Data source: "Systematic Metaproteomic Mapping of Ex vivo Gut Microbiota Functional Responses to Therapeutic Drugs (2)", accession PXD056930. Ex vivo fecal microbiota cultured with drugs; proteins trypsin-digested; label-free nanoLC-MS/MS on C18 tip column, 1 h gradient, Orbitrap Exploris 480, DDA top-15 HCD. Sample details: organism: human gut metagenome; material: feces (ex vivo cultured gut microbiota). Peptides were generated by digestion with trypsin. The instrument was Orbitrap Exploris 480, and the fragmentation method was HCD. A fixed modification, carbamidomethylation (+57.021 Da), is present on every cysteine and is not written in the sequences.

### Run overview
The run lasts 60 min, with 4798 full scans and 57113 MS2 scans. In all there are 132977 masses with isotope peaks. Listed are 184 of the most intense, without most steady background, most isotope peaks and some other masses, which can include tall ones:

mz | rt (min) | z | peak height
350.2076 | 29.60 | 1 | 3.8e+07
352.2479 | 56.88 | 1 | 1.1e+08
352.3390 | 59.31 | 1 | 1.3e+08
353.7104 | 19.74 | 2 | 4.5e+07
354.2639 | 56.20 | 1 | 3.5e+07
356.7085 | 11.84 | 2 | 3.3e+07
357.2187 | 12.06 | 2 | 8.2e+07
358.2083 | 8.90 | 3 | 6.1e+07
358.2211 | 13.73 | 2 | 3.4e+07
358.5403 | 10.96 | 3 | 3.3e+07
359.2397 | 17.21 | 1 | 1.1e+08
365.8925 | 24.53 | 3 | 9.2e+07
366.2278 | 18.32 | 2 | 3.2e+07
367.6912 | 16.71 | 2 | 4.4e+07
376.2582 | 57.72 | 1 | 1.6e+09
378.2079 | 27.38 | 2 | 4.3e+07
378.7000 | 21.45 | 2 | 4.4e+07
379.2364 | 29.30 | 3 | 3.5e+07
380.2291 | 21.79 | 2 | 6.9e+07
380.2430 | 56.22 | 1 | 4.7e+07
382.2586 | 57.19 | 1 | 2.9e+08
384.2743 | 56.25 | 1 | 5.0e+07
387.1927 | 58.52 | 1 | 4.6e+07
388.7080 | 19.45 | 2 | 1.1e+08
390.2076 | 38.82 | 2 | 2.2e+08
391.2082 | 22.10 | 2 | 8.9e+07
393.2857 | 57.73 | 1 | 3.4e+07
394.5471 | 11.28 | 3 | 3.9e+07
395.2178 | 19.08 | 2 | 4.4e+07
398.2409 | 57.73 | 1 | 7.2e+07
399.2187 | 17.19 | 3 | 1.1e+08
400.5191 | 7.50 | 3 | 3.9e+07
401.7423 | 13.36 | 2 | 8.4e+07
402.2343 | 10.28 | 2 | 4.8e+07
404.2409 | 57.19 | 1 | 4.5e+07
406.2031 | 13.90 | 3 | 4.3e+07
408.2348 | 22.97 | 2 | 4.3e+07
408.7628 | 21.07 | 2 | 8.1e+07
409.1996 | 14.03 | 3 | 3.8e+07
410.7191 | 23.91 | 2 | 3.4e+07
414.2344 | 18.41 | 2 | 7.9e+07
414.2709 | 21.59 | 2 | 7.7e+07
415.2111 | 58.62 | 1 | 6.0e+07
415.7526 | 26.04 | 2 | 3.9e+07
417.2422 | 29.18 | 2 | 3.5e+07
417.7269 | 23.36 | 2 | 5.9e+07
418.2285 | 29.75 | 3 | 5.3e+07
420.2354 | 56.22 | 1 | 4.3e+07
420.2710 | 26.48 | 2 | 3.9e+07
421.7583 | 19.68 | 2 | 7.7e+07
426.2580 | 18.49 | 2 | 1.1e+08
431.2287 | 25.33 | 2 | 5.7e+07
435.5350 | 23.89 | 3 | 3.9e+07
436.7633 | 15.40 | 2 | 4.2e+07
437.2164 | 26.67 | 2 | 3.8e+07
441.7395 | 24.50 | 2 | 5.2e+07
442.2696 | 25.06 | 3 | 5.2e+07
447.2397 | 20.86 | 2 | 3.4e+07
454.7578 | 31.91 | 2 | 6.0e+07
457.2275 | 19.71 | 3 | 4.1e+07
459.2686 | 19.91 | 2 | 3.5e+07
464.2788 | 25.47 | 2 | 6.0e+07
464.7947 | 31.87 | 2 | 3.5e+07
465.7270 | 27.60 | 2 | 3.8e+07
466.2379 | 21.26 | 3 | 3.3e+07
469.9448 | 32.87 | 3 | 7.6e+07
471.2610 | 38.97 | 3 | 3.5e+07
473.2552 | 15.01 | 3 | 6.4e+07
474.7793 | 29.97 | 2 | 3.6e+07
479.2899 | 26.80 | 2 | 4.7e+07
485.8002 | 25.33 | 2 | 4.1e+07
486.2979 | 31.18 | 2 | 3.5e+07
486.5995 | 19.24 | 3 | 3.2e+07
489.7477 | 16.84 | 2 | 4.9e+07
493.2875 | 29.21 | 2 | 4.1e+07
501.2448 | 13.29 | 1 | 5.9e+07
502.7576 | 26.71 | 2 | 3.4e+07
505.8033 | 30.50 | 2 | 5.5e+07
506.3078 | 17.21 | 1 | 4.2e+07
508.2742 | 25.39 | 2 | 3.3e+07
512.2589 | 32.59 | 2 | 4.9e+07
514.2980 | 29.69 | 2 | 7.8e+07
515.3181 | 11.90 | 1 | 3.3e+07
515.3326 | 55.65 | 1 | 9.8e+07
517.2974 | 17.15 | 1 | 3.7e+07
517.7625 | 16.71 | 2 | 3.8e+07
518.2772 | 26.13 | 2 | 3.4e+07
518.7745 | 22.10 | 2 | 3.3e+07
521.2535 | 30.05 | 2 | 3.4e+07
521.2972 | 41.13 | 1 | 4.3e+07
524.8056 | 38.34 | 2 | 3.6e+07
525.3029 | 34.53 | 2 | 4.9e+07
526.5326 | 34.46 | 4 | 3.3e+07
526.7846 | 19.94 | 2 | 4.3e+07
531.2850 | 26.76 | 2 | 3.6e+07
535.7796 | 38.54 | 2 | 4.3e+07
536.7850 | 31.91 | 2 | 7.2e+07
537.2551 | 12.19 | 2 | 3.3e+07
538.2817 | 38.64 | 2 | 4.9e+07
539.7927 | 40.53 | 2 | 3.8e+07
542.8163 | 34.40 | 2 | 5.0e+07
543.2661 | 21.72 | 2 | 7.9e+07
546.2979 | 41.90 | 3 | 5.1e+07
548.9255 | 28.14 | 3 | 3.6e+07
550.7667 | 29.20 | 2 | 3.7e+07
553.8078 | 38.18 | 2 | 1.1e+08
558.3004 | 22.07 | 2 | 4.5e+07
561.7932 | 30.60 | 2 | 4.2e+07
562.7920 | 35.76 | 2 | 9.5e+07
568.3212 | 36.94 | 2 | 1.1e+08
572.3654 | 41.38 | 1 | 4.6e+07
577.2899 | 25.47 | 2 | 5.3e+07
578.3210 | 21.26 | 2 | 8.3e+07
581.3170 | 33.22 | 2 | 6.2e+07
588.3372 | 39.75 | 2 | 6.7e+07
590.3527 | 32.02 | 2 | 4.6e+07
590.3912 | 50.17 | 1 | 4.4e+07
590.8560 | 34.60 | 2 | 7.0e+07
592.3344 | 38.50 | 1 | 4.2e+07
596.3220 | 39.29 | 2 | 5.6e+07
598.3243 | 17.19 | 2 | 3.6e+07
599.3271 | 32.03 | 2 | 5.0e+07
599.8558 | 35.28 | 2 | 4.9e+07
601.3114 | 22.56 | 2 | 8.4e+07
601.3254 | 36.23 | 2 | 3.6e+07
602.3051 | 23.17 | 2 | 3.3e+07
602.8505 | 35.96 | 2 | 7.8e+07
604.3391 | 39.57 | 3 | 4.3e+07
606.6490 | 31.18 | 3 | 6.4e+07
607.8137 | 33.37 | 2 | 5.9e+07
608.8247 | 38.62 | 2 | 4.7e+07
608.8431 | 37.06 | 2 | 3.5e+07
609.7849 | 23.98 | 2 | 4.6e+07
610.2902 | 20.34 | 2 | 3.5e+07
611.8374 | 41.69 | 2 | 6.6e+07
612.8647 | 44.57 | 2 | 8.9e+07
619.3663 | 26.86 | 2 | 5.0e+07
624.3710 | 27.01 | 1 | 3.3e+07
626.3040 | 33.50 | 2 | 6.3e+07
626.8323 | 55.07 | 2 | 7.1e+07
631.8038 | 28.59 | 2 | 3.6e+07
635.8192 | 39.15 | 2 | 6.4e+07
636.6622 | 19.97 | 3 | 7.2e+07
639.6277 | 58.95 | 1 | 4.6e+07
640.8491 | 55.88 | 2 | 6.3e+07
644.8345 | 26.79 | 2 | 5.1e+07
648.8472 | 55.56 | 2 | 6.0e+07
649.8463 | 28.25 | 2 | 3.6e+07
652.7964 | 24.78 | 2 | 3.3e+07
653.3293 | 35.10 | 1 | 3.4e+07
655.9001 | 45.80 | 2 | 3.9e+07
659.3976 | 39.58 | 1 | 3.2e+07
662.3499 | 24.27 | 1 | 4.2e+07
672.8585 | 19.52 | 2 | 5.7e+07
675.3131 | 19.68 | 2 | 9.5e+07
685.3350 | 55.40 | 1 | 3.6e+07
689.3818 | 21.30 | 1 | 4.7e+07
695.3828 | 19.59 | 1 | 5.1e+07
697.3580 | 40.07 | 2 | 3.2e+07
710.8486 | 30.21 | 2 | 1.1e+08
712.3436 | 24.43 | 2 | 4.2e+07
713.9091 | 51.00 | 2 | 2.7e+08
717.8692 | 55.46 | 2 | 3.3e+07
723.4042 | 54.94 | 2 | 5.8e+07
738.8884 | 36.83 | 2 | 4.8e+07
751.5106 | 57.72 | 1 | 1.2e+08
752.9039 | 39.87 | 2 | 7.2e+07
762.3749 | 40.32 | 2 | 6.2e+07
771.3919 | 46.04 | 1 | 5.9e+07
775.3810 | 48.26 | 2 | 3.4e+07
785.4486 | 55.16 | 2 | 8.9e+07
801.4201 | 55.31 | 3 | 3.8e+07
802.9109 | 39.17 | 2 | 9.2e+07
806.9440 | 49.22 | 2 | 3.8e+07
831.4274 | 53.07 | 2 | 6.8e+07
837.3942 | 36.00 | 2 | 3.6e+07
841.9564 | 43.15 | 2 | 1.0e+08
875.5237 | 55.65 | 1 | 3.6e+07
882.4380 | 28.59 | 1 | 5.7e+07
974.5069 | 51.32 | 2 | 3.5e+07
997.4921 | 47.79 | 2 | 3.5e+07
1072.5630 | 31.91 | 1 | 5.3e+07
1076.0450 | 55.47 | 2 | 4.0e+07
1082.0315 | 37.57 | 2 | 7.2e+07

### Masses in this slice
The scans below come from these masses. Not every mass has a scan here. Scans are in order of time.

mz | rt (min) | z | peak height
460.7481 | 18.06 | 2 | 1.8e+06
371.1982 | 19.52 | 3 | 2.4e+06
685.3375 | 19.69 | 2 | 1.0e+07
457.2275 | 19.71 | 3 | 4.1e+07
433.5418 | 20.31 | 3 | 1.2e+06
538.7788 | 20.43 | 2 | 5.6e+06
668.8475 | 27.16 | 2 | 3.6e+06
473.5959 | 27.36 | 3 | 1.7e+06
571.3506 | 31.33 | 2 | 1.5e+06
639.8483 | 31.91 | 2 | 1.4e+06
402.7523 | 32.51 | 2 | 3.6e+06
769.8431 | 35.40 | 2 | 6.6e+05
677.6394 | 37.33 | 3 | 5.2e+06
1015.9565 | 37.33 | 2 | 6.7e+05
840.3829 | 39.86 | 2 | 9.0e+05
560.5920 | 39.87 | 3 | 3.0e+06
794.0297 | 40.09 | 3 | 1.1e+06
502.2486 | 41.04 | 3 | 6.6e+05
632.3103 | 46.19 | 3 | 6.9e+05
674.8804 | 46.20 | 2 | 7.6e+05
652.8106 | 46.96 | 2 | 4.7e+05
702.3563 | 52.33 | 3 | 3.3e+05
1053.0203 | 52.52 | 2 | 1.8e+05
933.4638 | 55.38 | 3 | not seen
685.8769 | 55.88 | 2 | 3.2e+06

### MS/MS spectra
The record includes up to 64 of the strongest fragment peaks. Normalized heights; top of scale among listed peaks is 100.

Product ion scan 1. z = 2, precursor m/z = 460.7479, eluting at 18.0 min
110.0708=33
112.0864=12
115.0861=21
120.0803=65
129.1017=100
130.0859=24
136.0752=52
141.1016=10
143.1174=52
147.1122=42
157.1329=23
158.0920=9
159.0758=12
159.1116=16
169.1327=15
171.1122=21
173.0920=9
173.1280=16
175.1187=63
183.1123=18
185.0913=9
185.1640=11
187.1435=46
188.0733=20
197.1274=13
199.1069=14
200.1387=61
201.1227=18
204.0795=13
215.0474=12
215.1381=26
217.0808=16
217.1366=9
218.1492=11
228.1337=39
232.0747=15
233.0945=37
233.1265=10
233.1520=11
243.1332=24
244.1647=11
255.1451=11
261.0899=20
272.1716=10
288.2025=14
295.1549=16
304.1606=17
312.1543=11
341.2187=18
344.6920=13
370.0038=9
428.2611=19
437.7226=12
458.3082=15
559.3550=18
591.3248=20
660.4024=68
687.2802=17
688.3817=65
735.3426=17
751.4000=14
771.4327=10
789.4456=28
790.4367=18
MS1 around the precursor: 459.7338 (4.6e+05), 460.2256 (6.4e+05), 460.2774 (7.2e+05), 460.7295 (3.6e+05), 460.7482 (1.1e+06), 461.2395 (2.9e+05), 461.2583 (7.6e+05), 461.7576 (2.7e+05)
Peak assignments: y1 = 175.12, y4 = 458.31, y5 = 559.36, y6 = 660.40, y7 = 789.45, b2 = 261.09, y1-NH3 = 158.09, y7-H2O = 771.43, a2 = 233.09, imm R-NH3 = 112.09
Proposed peptide: METTAIVR (confidence 90%)

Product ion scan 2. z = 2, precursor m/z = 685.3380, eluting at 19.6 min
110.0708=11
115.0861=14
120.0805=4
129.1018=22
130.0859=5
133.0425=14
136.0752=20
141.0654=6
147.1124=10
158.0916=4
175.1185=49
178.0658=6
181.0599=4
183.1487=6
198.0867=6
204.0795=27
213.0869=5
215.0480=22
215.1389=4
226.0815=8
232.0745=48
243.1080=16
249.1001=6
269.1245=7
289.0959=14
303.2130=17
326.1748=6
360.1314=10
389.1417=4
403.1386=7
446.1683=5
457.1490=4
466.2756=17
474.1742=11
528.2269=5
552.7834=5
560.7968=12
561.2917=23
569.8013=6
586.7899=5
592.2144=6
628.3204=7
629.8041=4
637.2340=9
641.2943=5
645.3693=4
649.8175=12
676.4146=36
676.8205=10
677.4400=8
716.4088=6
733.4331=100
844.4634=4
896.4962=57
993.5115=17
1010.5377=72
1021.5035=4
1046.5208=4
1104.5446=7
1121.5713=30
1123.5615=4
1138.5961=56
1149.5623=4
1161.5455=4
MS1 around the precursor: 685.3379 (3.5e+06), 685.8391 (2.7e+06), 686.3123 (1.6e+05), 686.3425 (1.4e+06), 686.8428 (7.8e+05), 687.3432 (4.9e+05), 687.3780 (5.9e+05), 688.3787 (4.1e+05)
Peak assignments: y1 = 175.12, y2 = 303.21, y3 = 466.28, y5 = 676.41, y6 = 733.43, y7 = 896.50, y8 = 1010.54, y9 = 1138.60, y9 2+ = 569.80, y10 2+ = 649.82, b2 = 232.07, b3 = 360.13, b4 = 474.17, b5 = 637.23, y1-NH3 = 158.09, y6-NH3 = 716.41, y8-NH3 = 993.51, y9-NH3 = 1121.57, y9-NH3 2+ = 561.29, b4-NH3 = 457.15, a2 = 204.08, parent-NH3 2+ = 676.82, internal QN = 243.11, internal CQ = 289.10, internal CQN = 403.14, imm C(cam) = 133.04, imm Y = 136.08
Proposed peptide: ACQNYGPLYKR (confidence 99%)

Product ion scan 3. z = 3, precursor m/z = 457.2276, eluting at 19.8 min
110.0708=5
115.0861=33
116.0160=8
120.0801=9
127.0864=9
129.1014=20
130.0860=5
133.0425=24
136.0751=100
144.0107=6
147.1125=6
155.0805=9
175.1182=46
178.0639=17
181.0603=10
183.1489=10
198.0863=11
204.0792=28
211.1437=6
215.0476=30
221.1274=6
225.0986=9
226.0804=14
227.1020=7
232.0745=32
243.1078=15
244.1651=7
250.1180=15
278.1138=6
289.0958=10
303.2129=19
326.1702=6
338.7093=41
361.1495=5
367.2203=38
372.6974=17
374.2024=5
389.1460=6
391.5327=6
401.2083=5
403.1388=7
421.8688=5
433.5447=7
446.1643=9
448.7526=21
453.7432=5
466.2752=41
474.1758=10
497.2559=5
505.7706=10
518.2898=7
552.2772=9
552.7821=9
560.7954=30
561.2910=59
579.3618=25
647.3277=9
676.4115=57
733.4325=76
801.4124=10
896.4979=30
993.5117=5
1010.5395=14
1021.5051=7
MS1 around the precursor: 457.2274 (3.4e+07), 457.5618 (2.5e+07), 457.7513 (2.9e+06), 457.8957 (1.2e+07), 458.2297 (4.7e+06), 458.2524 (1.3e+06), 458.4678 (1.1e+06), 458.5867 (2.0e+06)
The same neutral mass as scan 2, at another charge and at about the same time. Shared peaks include scan 2's b4, y1, y2, y3, y5, y6, y7 and y8.
Peak assignments: y1 = 175.12, y2 = 303.21, y3 = 466.28, y4 = 579.36, y5 = 676.41, y5 2+ = 338.71, y6 = 733.43, y6 2+ = 367.22, y7 = 896.50, y7 2+ = 448.75, y8 = 1010.54, y8 2+ = 505.77, y10 3+ = 433.54, b2 = 232.07, b4 = 474.18, y8-NH3 = 993.51, y8-NH3 2+ = 497.26, y9-NH3 2+ = 561.29, a2 = 204.08, internal GP-CO = 127.09, internal GP = 155.08, internal PL-CO = 183.15, internal PL = 211.14, internal QN = 243.11, internal NY-CO = 250.12, internal NY = 278.11, internal CQ = 289.10, internal CQN = 403.14, imm C(cam) = 133.04, imm Y = 136.08
Proposed peptide: ACQNYGPLYKR (confidence 99%)

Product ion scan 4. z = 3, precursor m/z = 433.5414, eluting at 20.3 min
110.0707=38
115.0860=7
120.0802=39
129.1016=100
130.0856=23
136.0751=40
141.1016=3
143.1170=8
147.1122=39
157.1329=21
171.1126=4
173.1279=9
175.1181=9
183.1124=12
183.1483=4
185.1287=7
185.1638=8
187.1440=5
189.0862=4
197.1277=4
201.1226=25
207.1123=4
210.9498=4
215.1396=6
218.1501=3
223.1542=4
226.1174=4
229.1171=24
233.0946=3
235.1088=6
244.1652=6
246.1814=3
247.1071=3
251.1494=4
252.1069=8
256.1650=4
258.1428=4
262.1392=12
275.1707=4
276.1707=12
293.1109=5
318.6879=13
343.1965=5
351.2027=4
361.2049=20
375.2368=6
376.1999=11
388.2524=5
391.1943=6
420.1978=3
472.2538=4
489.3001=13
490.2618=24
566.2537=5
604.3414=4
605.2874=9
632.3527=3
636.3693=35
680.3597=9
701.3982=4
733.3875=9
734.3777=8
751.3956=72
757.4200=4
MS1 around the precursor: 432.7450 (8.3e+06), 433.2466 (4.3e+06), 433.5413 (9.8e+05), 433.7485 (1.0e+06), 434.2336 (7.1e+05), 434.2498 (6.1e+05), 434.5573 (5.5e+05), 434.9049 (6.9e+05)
Peak assignments: no ion series assigned
Proposed peptide: no reliable match

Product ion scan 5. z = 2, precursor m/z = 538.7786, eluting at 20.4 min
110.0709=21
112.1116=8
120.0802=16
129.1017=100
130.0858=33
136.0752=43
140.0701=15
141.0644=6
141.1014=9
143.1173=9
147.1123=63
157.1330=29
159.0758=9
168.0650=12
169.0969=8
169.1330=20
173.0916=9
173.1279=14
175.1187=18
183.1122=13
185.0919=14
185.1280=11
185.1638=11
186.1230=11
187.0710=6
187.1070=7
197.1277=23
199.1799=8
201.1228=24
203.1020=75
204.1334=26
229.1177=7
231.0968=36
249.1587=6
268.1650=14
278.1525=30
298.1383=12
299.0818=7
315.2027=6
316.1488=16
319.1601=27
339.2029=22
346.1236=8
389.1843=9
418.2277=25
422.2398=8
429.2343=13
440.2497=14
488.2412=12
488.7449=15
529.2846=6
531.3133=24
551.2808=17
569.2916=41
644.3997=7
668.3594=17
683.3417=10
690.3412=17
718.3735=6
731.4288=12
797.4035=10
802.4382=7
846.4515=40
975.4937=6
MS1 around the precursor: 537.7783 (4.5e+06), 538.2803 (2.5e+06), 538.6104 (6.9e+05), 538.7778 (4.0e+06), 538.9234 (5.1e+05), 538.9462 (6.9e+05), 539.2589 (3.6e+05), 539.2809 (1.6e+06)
Peak assignments: y1 = 147.11, y2 = 204.13, y3 = 319.16, y4 = 418.23, y5 = 531.31, y6 = 644.40, y7 = 731.43, y8 = 846.45, y9 = 975.49, b2 = 231.10, b3 = 346.12, y1-H2O = 129.10, y1-NH3 = 130.09, y2-H2O = 186.12, y2-NH3 = 187.11, a2 = 203.10, internal DSI-H2O = 298.14, internal DSI = 316.15, internal DSII = 429.23
Proposed peptide: TEDSIIVDGK (confidence 80%); alternatively TEDSLIVDGK (confidence 20%)
Leucine and isoleucine cannot be told apart here.

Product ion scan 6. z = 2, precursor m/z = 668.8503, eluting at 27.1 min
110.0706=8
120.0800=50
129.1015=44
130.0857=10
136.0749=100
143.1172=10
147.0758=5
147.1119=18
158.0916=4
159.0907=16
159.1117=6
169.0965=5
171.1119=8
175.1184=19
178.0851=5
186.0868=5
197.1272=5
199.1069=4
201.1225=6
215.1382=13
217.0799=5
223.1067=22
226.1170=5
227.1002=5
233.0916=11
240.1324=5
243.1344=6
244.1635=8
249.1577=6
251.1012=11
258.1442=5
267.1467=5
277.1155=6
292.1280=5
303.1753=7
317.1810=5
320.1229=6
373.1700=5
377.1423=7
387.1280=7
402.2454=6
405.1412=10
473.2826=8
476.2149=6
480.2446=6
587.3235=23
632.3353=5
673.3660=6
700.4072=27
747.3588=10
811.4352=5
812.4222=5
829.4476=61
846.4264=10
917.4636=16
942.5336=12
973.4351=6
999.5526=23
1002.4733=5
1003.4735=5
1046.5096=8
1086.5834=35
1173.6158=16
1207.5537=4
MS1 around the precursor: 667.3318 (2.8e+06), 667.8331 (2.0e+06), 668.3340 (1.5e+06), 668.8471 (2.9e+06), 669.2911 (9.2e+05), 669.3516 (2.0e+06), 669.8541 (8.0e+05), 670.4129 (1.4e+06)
Peak assignments: y1 = 175.12, y2 = 303.18, y3 = 402.25, y4 = 473.28, y5 = 587.32, y6 = 700.41, y7 = 829.45, y8 = 942.53, y9 = 999.55, y10 = 1086.58, y11 = 1173.62, b2 = 251.10, y1-NH3 = 158.09, y7-H2O = 811.44, y7-NH3 = 812.42, b2-H2O = 233.09, b3-H2O = 320.12, b4-H2O = 377.14, a2 = 223.11, internal GI-CO = 143.12, internal GI = 171.11, internal NA = 186.09, internal IE-CO = 215.14, internal SGI-H2O = 240.13, internal IE = 243.13, internal SGI = 258.14, imm Y = 136.07
Proposed peptide: YSSGIELNAVQR (confidence 99%)

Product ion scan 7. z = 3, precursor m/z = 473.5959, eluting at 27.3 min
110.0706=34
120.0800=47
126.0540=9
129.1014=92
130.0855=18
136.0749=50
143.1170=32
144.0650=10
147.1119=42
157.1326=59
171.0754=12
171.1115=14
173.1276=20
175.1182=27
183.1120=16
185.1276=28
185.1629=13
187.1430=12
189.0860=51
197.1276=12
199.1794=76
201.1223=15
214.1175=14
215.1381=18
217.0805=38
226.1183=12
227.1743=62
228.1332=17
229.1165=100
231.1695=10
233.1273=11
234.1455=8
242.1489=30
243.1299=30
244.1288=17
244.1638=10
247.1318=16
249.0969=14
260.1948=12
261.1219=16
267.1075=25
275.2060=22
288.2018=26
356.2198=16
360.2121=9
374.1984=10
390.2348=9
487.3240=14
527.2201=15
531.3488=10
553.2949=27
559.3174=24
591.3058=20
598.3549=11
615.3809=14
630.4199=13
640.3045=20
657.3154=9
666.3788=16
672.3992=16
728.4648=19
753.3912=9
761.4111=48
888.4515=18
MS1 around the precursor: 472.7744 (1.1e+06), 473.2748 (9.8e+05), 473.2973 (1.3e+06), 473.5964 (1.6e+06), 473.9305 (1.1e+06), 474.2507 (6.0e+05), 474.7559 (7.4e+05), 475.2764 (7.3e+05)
Peak assignments: y1 = 147.11, y2 = 275.21, y3 = 390.23, y4 = 553.29, y5 = 666.38, b2 = 267.11, b4 = 527.22, b5 = 640.30, b6 = 753.39, y1-H2O = 129.10, y1-NH3 = 130.09, b2-H2O = 249.10, imm H = 110.07, imm Y = 136.07
Proposed peptide: EHPYILIYDKK (confidence 99%)

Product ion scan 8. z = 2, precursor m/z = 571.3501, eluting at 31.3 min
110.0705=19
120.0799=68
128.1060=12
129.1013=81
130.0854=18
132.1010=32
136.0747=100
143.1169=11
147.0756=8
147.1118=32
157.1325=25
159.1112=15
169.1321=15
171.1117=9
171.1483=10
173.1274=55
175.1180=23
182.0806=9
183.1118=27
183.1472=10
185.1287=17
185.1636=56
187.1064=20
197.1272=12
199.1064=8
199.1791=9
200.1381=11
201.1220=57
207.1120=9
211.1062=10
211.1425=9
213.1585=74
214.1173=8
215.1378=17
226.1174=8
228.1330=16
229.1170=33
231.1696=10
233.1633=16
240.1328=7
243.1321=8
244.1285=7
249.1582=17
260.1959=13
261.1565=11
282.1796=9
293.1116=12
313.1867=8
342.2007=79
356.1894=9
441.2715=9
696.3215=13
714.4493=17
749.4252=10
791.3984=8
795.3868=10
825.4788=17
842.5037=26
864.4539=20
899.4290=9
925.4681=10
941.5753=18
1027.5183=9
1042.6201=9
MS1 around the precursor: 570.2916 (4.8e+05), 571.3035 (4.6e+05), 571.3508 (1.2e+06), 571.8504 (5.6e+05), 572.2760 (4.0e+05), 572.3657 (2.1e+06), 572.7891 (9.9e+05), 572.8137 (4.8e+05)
Peak assignments: y1 = 147.11, y2 = 260.20, y6 = 714.45, y7 = 842.50, y8 = 941.58, y9 = 1042.62, b2 = 201.12, y1-H2O = 129.10, y1-NH3 = 130.09, y7-NH3 = 825.48, b2-H2O = 183.11, b3-H2O = 282.18, a2 = 173.13, internal QNL = 356.19
Proposed peptide: VTVQNLQVLK (confidence 50%); alternatively VTVQNLQVIK (confidence 50%)
Leucine and isoleucine cannot be told apart here.

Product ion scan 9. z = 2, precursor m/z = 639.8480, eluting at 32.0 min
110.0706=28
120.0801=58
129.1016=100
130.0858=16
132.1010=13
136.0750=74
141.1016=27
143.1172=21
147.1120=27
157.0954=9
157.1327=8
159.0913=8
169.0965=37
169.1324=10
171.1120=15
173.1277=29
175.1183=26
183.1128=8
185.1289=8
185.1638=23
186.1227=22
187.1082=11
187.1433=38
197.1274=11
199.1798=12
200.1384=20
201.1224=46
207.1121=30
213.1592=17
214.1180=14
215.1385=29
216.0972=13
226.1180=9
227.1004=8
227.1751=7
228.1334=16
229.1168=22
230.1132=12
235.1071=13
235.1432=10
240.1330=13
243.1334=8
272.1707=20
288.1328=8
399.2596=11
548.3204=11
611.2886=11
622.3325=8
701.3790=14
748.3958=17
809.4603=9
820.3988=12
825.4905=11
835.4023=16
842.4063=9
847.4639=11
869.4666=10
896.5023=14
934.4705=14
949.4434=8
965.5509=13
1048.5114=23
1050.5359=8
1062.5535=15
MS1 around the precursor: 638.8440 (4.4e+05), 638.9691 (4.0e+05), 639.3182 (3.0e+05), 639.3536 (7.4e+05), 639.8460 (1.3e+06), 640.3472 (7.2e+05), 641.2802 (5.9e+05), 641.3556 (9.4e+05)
Peak assignments: y1 = 132.10, b2 = 229.12, b8 = 835.40, b9 = 934.47, b10 = 1048.51, y2-H2O = 213.16, a2 = 201.12, imm H = 110.07
Proposed peptide: VEGGQHLNVNVL (confidence 65%); alternatively something unlisted (confidence 35%)

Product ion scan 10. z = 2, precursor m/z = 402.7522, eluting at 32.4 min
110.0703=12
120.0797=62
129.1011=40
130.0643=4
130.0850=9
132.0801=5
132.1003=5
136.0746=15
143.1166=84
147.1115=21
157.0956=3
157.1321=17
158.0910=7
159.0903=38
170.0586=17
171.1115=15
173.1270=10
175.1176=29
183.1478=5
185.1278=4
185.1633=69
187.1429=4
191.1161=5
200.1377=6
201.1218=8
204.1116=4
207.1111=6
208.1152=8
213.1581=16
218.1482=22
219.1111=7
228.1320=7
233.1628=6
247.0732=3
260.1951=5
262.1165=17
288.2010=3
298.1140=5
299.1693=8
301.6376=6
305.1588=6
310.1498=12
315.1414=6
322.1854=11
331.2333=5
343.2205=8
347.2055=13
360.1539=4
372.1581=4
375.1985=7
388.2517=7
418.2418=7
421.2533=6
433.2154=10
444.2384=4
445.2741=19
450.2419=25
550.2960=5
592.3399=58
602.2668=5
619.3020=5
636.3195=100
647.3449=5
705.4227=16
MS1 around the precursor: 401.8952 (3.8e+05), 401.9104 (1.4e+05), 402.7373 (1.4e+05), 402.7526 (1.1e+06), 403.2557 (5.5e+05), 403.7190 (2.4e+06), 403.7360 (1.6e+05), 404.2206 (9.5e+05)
Peak assignments: y1 = 147.11, y2 = 218.15, y3 = 331.23, y4 = 388.25, y5 = 445.27, y6 = 592.34, y7 = 705.42, b2 = 213.16, y1-H2O = 129.10, y1-NH3 = 130.09, y2-H2O = 200.14, y2-NH3 = 201.12, a2 = 185.16, internal GGL = 228.13, internal FGG = 262.12, internal GGLA = 299.17, internal LFGG = 375.20, imm F = 120.08
Proposed peptide: VLFGGLAK (confidence 99%)

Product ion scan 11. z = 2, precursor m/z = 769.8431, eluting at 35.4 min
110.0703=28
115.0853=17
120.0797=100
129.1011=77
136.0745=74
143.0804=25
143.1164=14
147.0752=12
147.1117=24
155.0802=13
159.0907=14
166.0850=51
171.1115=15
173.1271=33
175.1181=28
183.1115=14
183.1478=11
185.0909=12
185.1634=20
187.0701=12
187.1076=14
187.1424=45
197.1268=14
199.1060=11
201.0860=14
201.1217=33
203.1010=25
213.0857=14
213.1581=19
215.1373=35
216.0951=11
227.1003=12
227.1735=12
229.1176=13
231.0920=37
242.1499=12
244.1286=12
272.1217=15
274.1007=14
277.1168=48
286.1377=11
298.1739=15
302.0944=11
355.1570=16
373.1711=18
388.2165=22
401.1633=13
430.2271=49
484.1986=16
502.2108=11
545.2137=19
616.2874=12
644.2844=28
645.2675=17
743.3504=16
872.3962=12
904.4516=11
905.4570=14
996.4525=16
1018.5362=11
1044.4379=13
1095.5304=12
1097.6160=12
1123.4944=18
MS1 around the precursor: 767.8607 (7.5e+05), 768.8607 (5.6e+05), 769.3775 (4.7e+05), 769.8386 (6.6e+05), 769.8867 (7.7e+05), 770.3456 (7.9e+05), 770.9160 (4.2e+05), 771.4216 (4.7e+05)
Peak assignments: y1 = 166.09, b2 = 143.08, b3 = 272.12, b6 = 545.21, b7 = 644.28, b8 = 743.35, b9 = 872.40, b11 = 1044.44, y2-H2O = 277.12, a2 = 115.09, a3 = 244.13, a7 = 616.29, internal ESG = 274.10, internal GEV = 286.14, internal EGD = 302.09, internal SGEV = 373.17, internal VEGD = 401.16, imm F = 120.08
Proposed peptide: AAESGEVVEGDVTEF (confidence 99%)

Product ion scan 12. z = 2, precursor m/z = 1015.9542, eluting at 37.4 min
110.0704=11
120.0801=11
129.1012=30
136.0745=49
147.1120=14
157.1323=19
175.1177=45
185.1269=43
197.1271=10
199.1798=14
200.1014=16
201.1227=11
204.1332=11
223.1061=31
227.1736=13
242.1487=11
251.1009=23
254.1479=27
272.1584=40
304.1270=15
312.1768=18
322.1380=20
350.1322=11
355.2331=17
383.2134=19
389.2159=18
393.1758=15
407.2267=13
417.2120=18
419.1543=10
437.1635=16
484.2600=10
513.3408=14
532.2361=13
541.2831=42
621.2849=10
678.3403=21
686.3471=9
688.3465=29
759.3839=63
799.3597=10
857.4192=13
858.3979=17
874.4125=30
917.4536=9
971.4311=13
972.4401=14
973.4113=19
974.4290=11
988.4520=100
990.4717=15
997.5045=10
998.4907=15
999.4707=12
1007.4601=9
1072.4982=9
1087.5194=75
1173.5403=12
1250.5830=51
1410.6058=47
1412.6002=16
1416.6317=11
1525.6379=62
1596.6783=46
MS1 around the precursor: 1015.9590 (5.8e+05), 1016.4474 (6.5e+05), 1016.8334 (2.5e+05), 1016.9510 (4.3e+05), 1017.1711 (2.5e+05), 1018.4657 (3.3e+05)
Peak assignments: y1 = 175.12, y2 = 312.18, y3 = 383.21, y4 = 484.26, y5 = 541.28, y6 = 688.35, y7 = 759.38, y8 = 874.41, y9 = 988.45, y10 = 1087.52, y11 = 1250.58, y12 = 1410.61, y13 = 1525.64, y14 = 1596.68, b2 = 185.13, b3 = 272.16, b6 = 621.28, y9-NH3 = 971.43, b3-H2O = 254.15, b4-H2O = 417.21, a2 = 157.13, internal SY-CO = 223.11, internal SY = 251.10, internal ASY-H2O = 304.13, internal ASY = 322.14, internal YAD = 350.13, internal ASYA = 393.18, internal SYAD = 437.16, imm H = 110.07, imm F = 120.08, imm Y = 136.07, y9-NH3 iso1 = 972.44
Proposed peptide: LASYADCYVNDAFGTAHR (confidence 99%)

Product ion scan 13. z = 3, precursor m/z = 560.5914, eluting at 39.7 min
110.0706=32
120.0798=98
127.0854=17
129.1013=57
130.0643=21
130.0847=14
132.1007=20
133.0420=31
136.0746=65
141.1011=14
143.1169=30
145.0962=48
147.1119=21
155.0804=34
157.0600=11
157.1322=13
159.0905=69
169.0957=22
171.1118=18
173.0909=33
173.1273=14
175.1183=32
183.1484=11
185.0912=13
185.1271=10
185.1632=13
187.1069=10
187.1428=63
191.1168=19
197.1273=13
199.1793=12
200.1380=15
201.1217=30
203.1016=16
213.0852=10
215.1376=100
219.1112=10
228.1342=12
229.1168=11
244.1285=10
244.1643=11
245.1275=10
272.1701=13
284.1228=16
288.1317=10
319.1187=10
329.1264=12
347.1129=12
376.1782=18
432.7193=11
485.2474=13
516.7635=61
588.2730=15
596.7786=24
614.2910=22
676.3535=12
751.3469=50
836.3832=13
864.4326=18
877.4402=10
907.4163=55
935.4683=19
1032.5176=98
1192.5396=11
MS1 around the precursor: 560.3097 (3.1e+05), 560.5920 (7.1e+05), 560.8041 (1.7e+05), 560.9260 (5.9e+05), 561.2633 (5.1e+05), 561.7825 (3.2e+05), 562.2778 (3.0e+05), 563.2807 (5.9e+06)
Peak assignments: y1 = 175.12, y3 = 485.25, y4 = 614.29, y5 = 751.35, y5 2+ = 376.18, y6 = 864.43, y6 2+ = 432.72, y7 = 935.47, y8 = 1032.52, y8 2+ = 516.76, y9 = 1192.54, y9 2+ = 596.78, b2 = 173.09, b2-H2O = 155.08, b3-H2O = 284.12, a2 = 145.10, internal PA-CO = 141.10, internal AI-CO = 157.13, internal PA = 169.10, internal AI = 185.13, internal WC-CO = 319.12, internal CPA = 329.13, internal WC = 347.11, imm H = 110.07, imm F = 120.08, imm C(cam) = 133.04, imm Y = 136.07, imm W = 159.09
Proposed peptide: ATEWCPAIHEYFR (confidence 99%)

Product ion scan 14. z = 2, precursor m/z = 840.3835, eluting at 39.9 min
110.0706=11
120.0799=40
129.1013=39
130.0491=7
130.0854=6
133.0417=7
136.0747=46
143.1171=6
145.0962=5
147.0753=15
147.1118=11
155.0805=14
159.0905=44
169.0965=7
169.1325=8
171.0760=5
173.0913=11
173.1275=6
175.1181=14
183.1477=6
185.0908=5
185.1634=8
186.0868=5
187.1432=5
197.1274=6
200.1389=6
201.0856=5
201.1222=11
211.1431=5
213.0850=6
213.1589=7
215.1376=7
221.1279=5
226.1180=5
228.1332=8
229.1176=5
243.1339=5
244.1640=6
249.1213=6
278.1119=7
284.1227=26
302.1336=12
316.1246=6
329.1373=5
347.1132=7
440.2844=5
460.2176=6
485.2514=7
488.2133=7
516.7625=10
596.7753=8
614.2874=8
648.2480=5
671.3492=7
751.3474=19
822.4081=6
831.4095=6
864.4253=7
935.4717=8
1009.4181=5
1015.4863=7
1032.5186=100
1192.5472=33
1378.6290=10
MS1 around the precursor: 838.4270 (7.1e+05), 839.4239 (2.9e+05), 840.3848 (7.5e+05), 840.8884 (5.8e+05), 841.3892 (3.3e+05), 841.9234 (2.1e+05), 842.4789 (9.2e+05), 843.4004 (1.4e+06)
The same neutral mass as scan 13, in a different charge state and at about the same time. The peaks in common include scan 13's y4, y5, y6, y7, y8, y8 2+, y9 and y9 2+.
Peak assignments: y1 = 175.12, y3 = 485.25, y4 = 614.29, y5 = 751.35, y6 = 864.43, y7 = 935.47, y8 = 1032.52, y8 2+ = 516.76, y9 = 1192.55, y9 2+ = 596.78, y10 = 1378.63, b2 = 173.09, b3 = 302.13, b4 = 488.21, b5 = 648.25, y8-NH3 = 1015.49, b2-H2O = 155.08, b3-H2O = 284.12, a2 = 145.10, a4 = 460.22, internal PA = 169.10, internal WC = 347.11, imm H = 110.07, imm F = 120.08, imm C(cam) = 133.04, imm Y = 136.07, imm W = 159.09
Proposed peptide: ATEWCPAIHEYFR (confidence 99%)

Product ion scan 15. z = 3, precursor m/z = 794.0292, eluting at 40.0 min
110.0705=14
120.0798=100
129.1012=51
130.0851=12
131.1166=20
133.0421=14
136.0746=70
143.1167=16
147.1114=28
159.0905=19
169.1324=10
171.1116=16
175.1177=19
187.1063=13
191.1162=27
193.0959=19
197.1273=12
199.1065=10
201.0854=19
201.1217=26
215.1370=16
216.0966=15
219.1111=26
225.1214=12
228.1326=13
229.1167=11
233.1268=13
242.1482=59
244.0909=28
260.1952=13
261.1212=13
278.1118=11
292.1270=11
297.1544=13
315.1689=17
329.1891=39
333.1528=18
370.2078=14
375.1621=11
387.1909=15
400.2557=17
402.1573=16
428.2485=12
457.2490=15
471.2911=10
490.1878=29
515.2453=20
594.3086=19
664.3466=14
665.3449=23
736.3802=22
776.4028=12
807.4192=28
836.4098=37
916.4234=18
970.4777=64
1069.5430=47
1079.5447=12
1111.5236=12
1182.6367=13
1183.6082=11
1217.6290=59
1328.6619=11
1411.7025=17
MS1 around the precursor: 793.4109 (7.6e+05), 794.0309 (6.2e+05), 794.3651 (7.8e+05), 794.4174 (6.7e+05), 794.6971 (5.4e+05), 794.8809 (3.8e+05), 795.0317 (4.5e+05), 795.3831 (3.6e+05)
Peak assignments: y1 = 175.12, y3 = 329.19, y4 = 457.25, y5 = 594.31, y6 = 665.34, y7 = 736.38, y8 = 807.42, y9 = 970.48, y10 = 1069.54, y11 = 1182.64, y13 = 1411.70, y15 2+ = 836.41, y16 2+ = 916.42, b2 = 219.11, b3 = 333.15, a2 = 191.12, internal DI-CO = 201.12, internal NE-CO = 216.10, internal DI = 229.12, internal PY-CO = 233.13, internal NE = 244.09, internal PY = 261.12, internal YN = 278.11, internal PYN = 375.16, internal ANES = 402.16, internal PYND = 490.19, imm H = 110.07, imm F = 120.08, imm C(cam) = 133.04, imm Y = 136.07
Proposed peptide: FANESCPYNDIVYAAAHQPGR (confidence 99%)

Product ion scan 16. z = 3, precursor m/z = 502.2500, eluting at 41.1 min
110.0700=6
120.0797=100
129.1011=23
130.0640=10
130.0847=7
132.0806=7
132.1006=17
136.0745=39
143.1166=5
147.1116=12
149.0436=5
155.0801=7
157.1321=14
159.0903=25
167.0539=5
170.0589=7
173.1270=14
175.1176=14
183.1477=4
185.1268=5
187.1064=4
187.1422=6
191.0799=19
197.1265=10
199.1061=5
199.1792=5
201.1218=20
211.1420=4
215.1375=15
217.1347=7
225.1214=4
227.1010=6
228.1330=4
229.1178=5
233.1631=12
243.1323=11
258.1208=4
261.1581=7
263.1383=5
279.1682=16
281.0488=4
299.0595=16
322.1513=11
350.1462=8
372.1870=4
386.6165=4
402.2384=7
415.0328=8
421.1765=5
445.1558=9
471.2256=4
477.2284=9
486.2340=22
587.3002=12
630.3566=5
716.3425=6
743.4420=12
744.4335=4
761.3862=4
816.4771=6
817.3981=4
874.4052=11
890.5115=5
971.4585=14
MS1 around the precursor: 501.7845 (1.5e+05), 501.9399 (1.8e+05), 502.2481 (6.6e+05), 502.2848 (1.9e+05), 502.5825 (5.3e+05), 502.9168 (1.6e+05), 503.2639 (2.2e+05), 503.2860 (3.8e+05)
Peak assignments: y1 = 175.12, y5 = 587.30, y6 = 716.34, y7 = 817.40, y8 = 874.41, y9 = 971.46, y9 2+ = 486.23, b2 = 350.15, y9-H2O 2+ = 477.23, a2 = 322.15, internal PG = 155.08, internal AI-CO = 157.13, internal IP-CO = 183.15, internal AI = 185.13, internal IP = 211.14, internal WA = 258.12, imm H = 110.07, imm F = 120.08, imm Y = 136.07, imm W = 159.09
Proposed peptide: YWAIPGTEGFAHR (confidence 95%)

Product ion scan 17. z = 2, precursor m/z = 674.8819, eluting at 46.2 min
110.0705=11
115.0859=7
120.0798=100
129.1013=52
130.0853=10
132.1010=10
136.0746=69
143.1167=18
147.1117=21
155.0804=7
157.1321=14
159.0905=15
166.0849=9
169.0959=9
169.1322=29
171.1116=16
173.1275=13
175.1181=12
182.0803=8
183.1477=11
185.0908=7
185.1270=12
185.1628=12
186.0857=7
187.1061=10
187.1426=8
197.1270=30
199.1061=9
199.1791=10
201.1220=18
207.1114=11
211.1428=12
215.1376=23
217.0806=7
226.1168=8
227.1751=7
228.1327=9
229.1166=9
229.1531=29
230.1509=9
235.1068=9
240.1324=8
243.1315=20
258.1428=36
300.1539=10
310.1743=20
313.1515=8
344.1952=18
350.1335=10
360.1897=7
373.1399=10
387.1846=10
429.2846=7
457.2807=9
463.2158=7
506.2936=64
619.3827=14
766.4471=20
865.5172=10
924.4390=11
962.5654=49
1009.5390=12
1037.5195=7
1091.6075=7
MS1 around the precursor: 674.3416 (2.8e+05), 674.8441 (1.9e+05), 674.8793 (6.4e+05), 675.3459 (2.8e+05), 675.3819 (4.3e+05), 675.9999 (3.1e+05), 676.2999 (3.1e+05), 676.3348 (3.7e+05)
Peak assignments: y1 = 147.11, y2 = 310.17, y4 = 506.29, y5 = 619.38, y6 = 766.45, y7 = 865.52, y8 = 962.57, y9 = 1091.61, b3 = 258.14, b4 = 387.18, y1-H2O = 129.10, y1-NH3 = 130.09, b3-H2O = 240.13, a3 = 230.15, internal GI-CO = 143.12, internal PV-CO = 169.13, internal GI = 171.11, internal LP-CO = 183.15, internal PV = 197.13, internal LP = 211.14, internal IE-CO = 215.14, internal IE = 243.13, internal GIE = 300.15, internal PVF = 344.20, internal PVY = 360.19, internal PVFL = 457.28, imm F = 120.08, imm Y = 136.07
Proposed peptide: SGIEPVFLPVYK (confidence 99%)

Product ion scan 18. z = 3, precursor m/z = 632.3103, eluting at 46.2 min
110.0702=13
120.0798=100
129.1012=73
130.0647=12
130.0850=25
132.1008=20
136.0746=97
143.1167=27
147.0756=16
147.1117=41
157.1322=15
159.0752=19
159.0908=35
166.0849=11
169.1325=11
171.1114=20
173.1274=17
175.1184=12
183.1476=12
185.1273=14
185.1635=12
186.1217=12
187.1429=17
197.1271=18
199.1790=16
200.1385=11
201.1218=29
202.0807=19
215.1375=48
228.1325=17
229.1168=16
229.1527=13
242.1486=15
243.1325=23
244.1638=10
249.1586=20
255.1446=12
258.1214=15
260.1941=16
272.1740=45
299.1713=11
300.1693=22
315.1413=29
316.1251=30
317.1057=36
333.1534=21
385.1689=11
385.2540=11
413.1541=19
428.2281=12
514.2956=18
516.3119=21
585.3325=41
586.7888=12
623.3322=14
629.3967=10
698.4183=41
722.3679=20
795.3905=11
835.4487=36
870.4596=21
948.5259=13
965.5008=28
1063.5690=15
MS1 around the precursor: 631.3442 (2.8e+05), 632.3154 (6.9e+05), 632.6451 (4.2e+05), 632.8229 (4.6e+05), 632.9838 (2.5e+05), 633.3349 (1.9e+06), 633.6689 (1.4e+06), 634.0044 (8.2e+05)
Peak assignments: y1 = 147.11, y2 = 260.19, y6 = 516.31, y7 = 629.40, b2 = 243.13, y1-H2O = 129.10, y1-NH3 = 130.09, a2 = 215.14, imm F = 120.08
Proposed peptide: ELFANPDVDGGLIGGAALK and a calcium ion in place of two protons (+37.947 Da), position not fixed by the fragments (confidence 40%); alternatively something unlisted (confidence 60%)

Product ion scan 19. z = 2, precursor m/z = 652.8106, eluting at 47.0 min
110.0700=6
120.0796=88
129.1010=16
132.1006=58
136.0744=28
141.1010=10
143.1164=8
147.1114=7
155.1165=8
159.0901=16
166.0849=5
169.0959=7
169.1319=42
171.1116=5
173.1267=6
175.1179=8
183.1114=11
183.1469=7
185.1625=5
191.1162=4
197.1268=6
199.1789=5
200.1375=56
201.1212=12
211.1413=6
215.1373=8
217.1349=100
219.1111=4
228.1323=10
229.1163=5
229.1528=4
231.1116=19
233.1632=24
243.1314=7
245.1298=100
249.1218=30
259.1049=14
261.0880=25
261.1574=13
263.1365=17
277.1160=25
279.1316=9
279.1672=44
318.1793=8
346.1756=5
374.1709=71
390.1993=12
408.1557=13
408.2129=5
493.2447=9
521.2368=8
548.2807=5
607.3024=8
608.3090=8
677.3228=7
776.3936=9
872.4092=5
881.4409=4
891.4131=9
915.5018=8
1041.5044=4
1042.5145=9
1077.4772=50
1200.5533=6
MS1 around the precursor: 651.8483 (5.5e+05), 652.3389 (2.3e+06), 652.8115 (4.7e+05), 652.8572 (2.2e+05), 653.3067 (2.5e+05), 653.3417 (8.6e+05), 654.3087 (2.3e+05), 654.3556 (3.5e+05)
Peak assignments: y1 = 175.12, y4 = 548.28, y5 = 677.32, y6 = 776.39, y7 = 891.41, y9 = 1077.48, b2 = 228.13, a2 = 200.14
Proposed peptide: NIGEDVEEMLR (confidence 90%)

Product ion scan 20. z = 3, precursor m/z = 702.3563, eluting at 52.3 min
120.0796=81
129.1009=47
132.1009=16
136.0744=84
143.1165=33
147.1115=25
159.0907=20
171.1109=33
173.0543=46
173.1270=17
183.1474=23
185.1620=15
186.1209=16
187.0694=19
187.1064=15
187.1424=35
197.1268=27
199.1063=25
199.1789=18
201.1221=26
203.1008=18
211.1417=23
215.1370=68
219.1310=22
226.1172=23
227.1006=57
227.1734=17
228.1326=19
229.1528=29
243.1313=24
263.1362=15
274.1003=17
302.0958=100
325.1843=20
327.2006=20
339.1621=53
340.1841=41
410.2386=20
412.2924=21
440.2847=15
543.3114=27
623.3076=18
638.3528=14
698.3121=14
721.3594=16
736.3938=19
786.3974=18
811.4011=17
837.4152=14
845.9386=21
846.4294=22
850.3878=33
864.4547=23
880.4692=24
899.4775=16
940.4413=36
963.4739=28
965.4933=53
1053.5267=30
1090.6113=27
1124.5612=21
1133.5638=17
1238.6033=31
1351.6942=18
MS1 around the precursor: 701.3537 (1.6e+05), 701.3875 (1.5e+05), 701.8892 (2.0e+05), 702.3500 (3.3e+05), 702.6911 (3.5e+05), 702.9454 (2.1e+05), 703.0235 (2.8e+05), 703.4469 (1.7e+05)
Peak assignments: y1 = 147.11, y6 = 698.31, y7 = 811.40, y8 = 940.44, y9 = 1053.53, y10 = 1124.56, y11 = 1238.60, y12 = 1351.69, y15 2+ = 845.94, b2 = 173.05, b3 = 302.10, y1-H2O = 129.10, y15-NH3 2+ = 837.42, b9-H2O = 963.47, a3 = 274.10, internal ELP = 340.18
Proposed peptide: DGELPELLNAIEIDNHGQK (confidence 99%)

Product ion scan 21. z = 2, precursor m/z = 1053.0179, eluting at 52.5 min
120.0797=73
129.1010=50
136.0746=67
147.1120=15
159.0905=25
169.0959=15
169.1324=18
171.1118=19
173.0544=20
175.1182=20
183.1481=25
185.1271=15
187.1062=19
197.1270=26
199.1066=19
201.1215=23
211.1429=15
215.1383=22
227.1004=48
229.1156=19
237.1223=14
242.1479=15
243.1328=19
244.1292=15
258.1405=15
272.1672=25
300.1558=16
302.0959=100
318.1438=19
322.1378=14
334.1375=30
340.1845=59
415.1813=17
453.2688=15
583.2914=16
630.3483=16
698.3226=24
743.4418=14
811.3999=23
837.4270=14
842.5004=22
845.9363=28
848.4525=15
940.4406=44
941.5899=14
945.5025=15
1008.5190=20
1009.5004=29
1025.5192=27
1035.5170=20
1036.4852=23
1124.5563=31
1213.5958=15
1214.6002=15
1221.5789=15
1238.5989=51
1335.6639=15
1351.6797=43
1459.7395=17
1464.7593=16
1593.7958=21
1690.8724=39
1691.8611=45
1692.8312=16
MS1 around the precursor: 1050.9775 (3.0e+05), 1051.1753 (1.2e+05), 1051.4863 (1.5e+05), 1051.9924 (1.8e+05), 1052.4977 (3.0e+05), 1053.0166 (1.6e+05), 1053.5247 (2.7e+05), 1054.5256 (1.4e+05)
Same neutral mass as scan 20, at another charge and at about the same time. Recurring here: scan 20's y1, y6, y7, y8, y10, y11, y12 and y15 2+.
Peak assignments: y1 = 147.11, y5 = 583.29, y6 = 698.32, y7 = 811.40, y8 = 940.44, y10 = 1124.56, y11 = 1238.60, y12 = 1351.68, y13 = 1464.76, y14 = 1593.80, y15 = 1690.87, y15 2+ = 845.94, b2 = 173.05, b3 = 302.10, b4 = 415.18, y1-H2O = 129.10, y2-NH3 = 258.14, y9-H2O = 1035.52, y9-NH3 = 1036.49, y11-NH3 = 1221.58, y15-NH3 2+ = 837.43, internal GEL = 300.16, internal ELP = 340.18, internal LPEL = 453.27
Proposed peptide: DGELPELLNAIEIDNHGQK (confidence 90%)

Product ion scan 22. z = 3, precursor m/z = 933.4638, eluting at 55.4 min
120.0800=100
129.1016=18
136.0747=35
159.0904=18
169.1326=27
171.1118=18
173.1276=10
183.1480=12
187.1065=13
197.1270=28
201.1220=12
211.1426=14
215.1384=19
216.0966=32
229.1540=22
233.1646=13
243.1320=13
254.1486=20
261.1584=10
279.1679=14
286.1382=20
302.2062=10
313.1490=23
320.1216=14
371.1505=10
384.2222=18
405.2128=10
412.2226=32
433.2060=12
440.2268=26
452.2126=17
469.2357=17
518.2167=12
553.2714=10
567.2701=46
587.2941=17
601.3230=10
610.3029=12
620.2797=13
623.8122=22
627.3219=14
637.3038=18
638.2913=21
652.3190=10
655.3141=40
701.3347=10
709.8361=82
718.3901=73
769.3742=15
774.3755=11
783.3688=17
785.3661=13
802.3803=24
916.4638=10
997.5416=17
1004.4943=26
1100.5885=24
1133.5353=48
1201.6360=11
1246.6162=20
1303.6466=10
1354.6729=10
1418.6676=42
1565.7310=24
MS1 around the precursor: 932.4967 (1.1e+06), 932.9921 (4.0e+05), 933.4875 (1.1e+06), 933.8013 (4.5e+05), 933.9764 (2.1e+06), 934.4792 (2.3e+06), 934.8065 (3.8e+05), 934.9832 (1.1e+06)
Peak assignments: b2 = 171.11, b10 = 1004.49, b11 = 1133.54, b11 2+ = 567.27, b12 = 1246.62, b12 2+ = 623.81, b13 = 1303.65, b13 2+ = 652.32, b14 = 1418.67, b14 2+ = 709.84, b15 = 1565.73, b15 2+ = 783.37, b14-CH4SO = 1354.67, internal LGD = 286.14, internal GDF = 320.12, internal LGDF = 433.21, imm F = 120.08
Proposed peptide: LGANHPM(ox)GPLELGDFIGLDICLAIMD (confidence 75%); alternatively something unlisted (confidence 25%)

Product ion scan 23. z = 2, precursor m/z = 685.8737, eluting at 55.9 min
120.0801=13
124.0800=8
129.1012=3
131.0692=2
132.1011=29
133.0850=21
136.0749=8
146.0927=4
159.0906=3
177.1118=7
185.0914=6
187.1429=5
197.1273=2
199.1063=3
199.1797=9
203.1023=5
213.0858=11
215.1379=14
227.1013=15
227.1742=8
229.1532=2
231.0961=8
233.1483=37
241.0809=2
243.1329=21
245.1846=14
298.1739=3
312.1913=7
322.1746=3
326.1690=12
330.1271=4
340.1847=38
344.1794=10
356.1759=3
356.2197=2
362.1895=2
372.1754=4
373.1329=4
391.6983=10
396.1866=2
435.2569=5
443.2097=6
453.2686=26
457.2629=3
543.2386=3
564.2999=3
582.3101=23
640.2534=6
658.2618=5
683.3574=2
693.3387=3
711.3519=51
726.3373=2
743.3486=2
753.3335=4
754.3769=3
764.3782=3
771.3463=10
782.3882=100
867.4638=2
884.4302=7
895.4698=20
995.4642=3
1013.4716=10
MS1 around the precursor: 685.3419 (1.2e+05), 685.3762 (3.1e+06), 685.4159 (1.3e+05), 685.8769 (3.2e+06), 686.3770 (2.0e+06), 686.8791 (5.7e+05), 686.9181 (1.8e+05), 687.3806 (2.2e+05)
Peak assignments: y1 = 132.10, y2 = 245.18, b5 = 543.24, b6 = 658.26, b7 = 771.35, b8 = 884.43, b9 = 1013.47, y2-H2O = 227.17, b4-H2O = 396.19, b6-H2O = 640.25, b7-H2O = 753.33, b9-H2O = 995.46, a7 = 743.35
Proposed peptide: EGVQEDILEILL (confidence 90%)

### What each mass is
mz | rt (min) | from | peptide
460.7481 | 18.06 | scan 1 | METTAIVR
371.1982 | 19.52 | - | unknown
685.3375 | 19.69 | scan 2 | ACQNYGPLYKR
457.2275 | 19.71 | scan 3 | ACQNYGPLYKR
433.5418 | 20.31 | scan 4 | unknown
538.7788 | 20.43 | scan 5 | TEDSIIVDGK (I or L uncertain)
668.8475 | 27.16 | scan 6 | YSSGIELNAVQR
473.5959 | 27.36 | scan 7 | EHPYILIYDKK
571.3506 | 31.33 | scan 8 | VTVQNLQVLK (I or L uncertain)
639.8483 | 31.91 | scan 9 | VEGGQHLNVNVL (uncertain)
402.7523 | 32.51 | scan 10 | VLFGGLAK
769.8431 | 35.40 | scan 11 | AAESGEVVEGDVTEF
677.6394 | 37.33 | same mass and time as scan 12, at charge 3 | LASYADCYVNDAFGTAHR
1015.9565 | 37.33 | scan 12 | LASYADCYVNDAFGTAHR
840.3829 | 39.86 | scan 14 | ATEWCPAIHEYFR
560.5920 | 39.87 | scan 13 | ATEWCPAIHEYFR
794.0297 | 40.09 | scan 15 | FANESCPYNDIVYAAAHQPGR
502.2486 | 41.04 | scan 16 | YWAIPGTEGFAHR
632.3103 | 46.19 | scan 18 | ELFANPDVDGGLIGGAALK with a calcium ion in place of two protons (+37.947 Da); the site is not settled (only a guess)
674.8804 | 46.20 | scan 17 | SGIEPVFLPVYK
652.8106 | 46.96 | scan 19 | NIGEDVEEMLR
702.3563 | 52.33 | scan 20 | DGELPELLNAIEIDNHGQK
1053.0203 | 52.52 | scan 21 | DGELPELLNAIEIDNHGQK
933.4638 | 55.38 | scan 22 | LGANHPM(ox)GPLELGDFIGLDICLAIMD (uncertain)
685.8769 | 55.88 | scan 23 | EGVQEDILEILL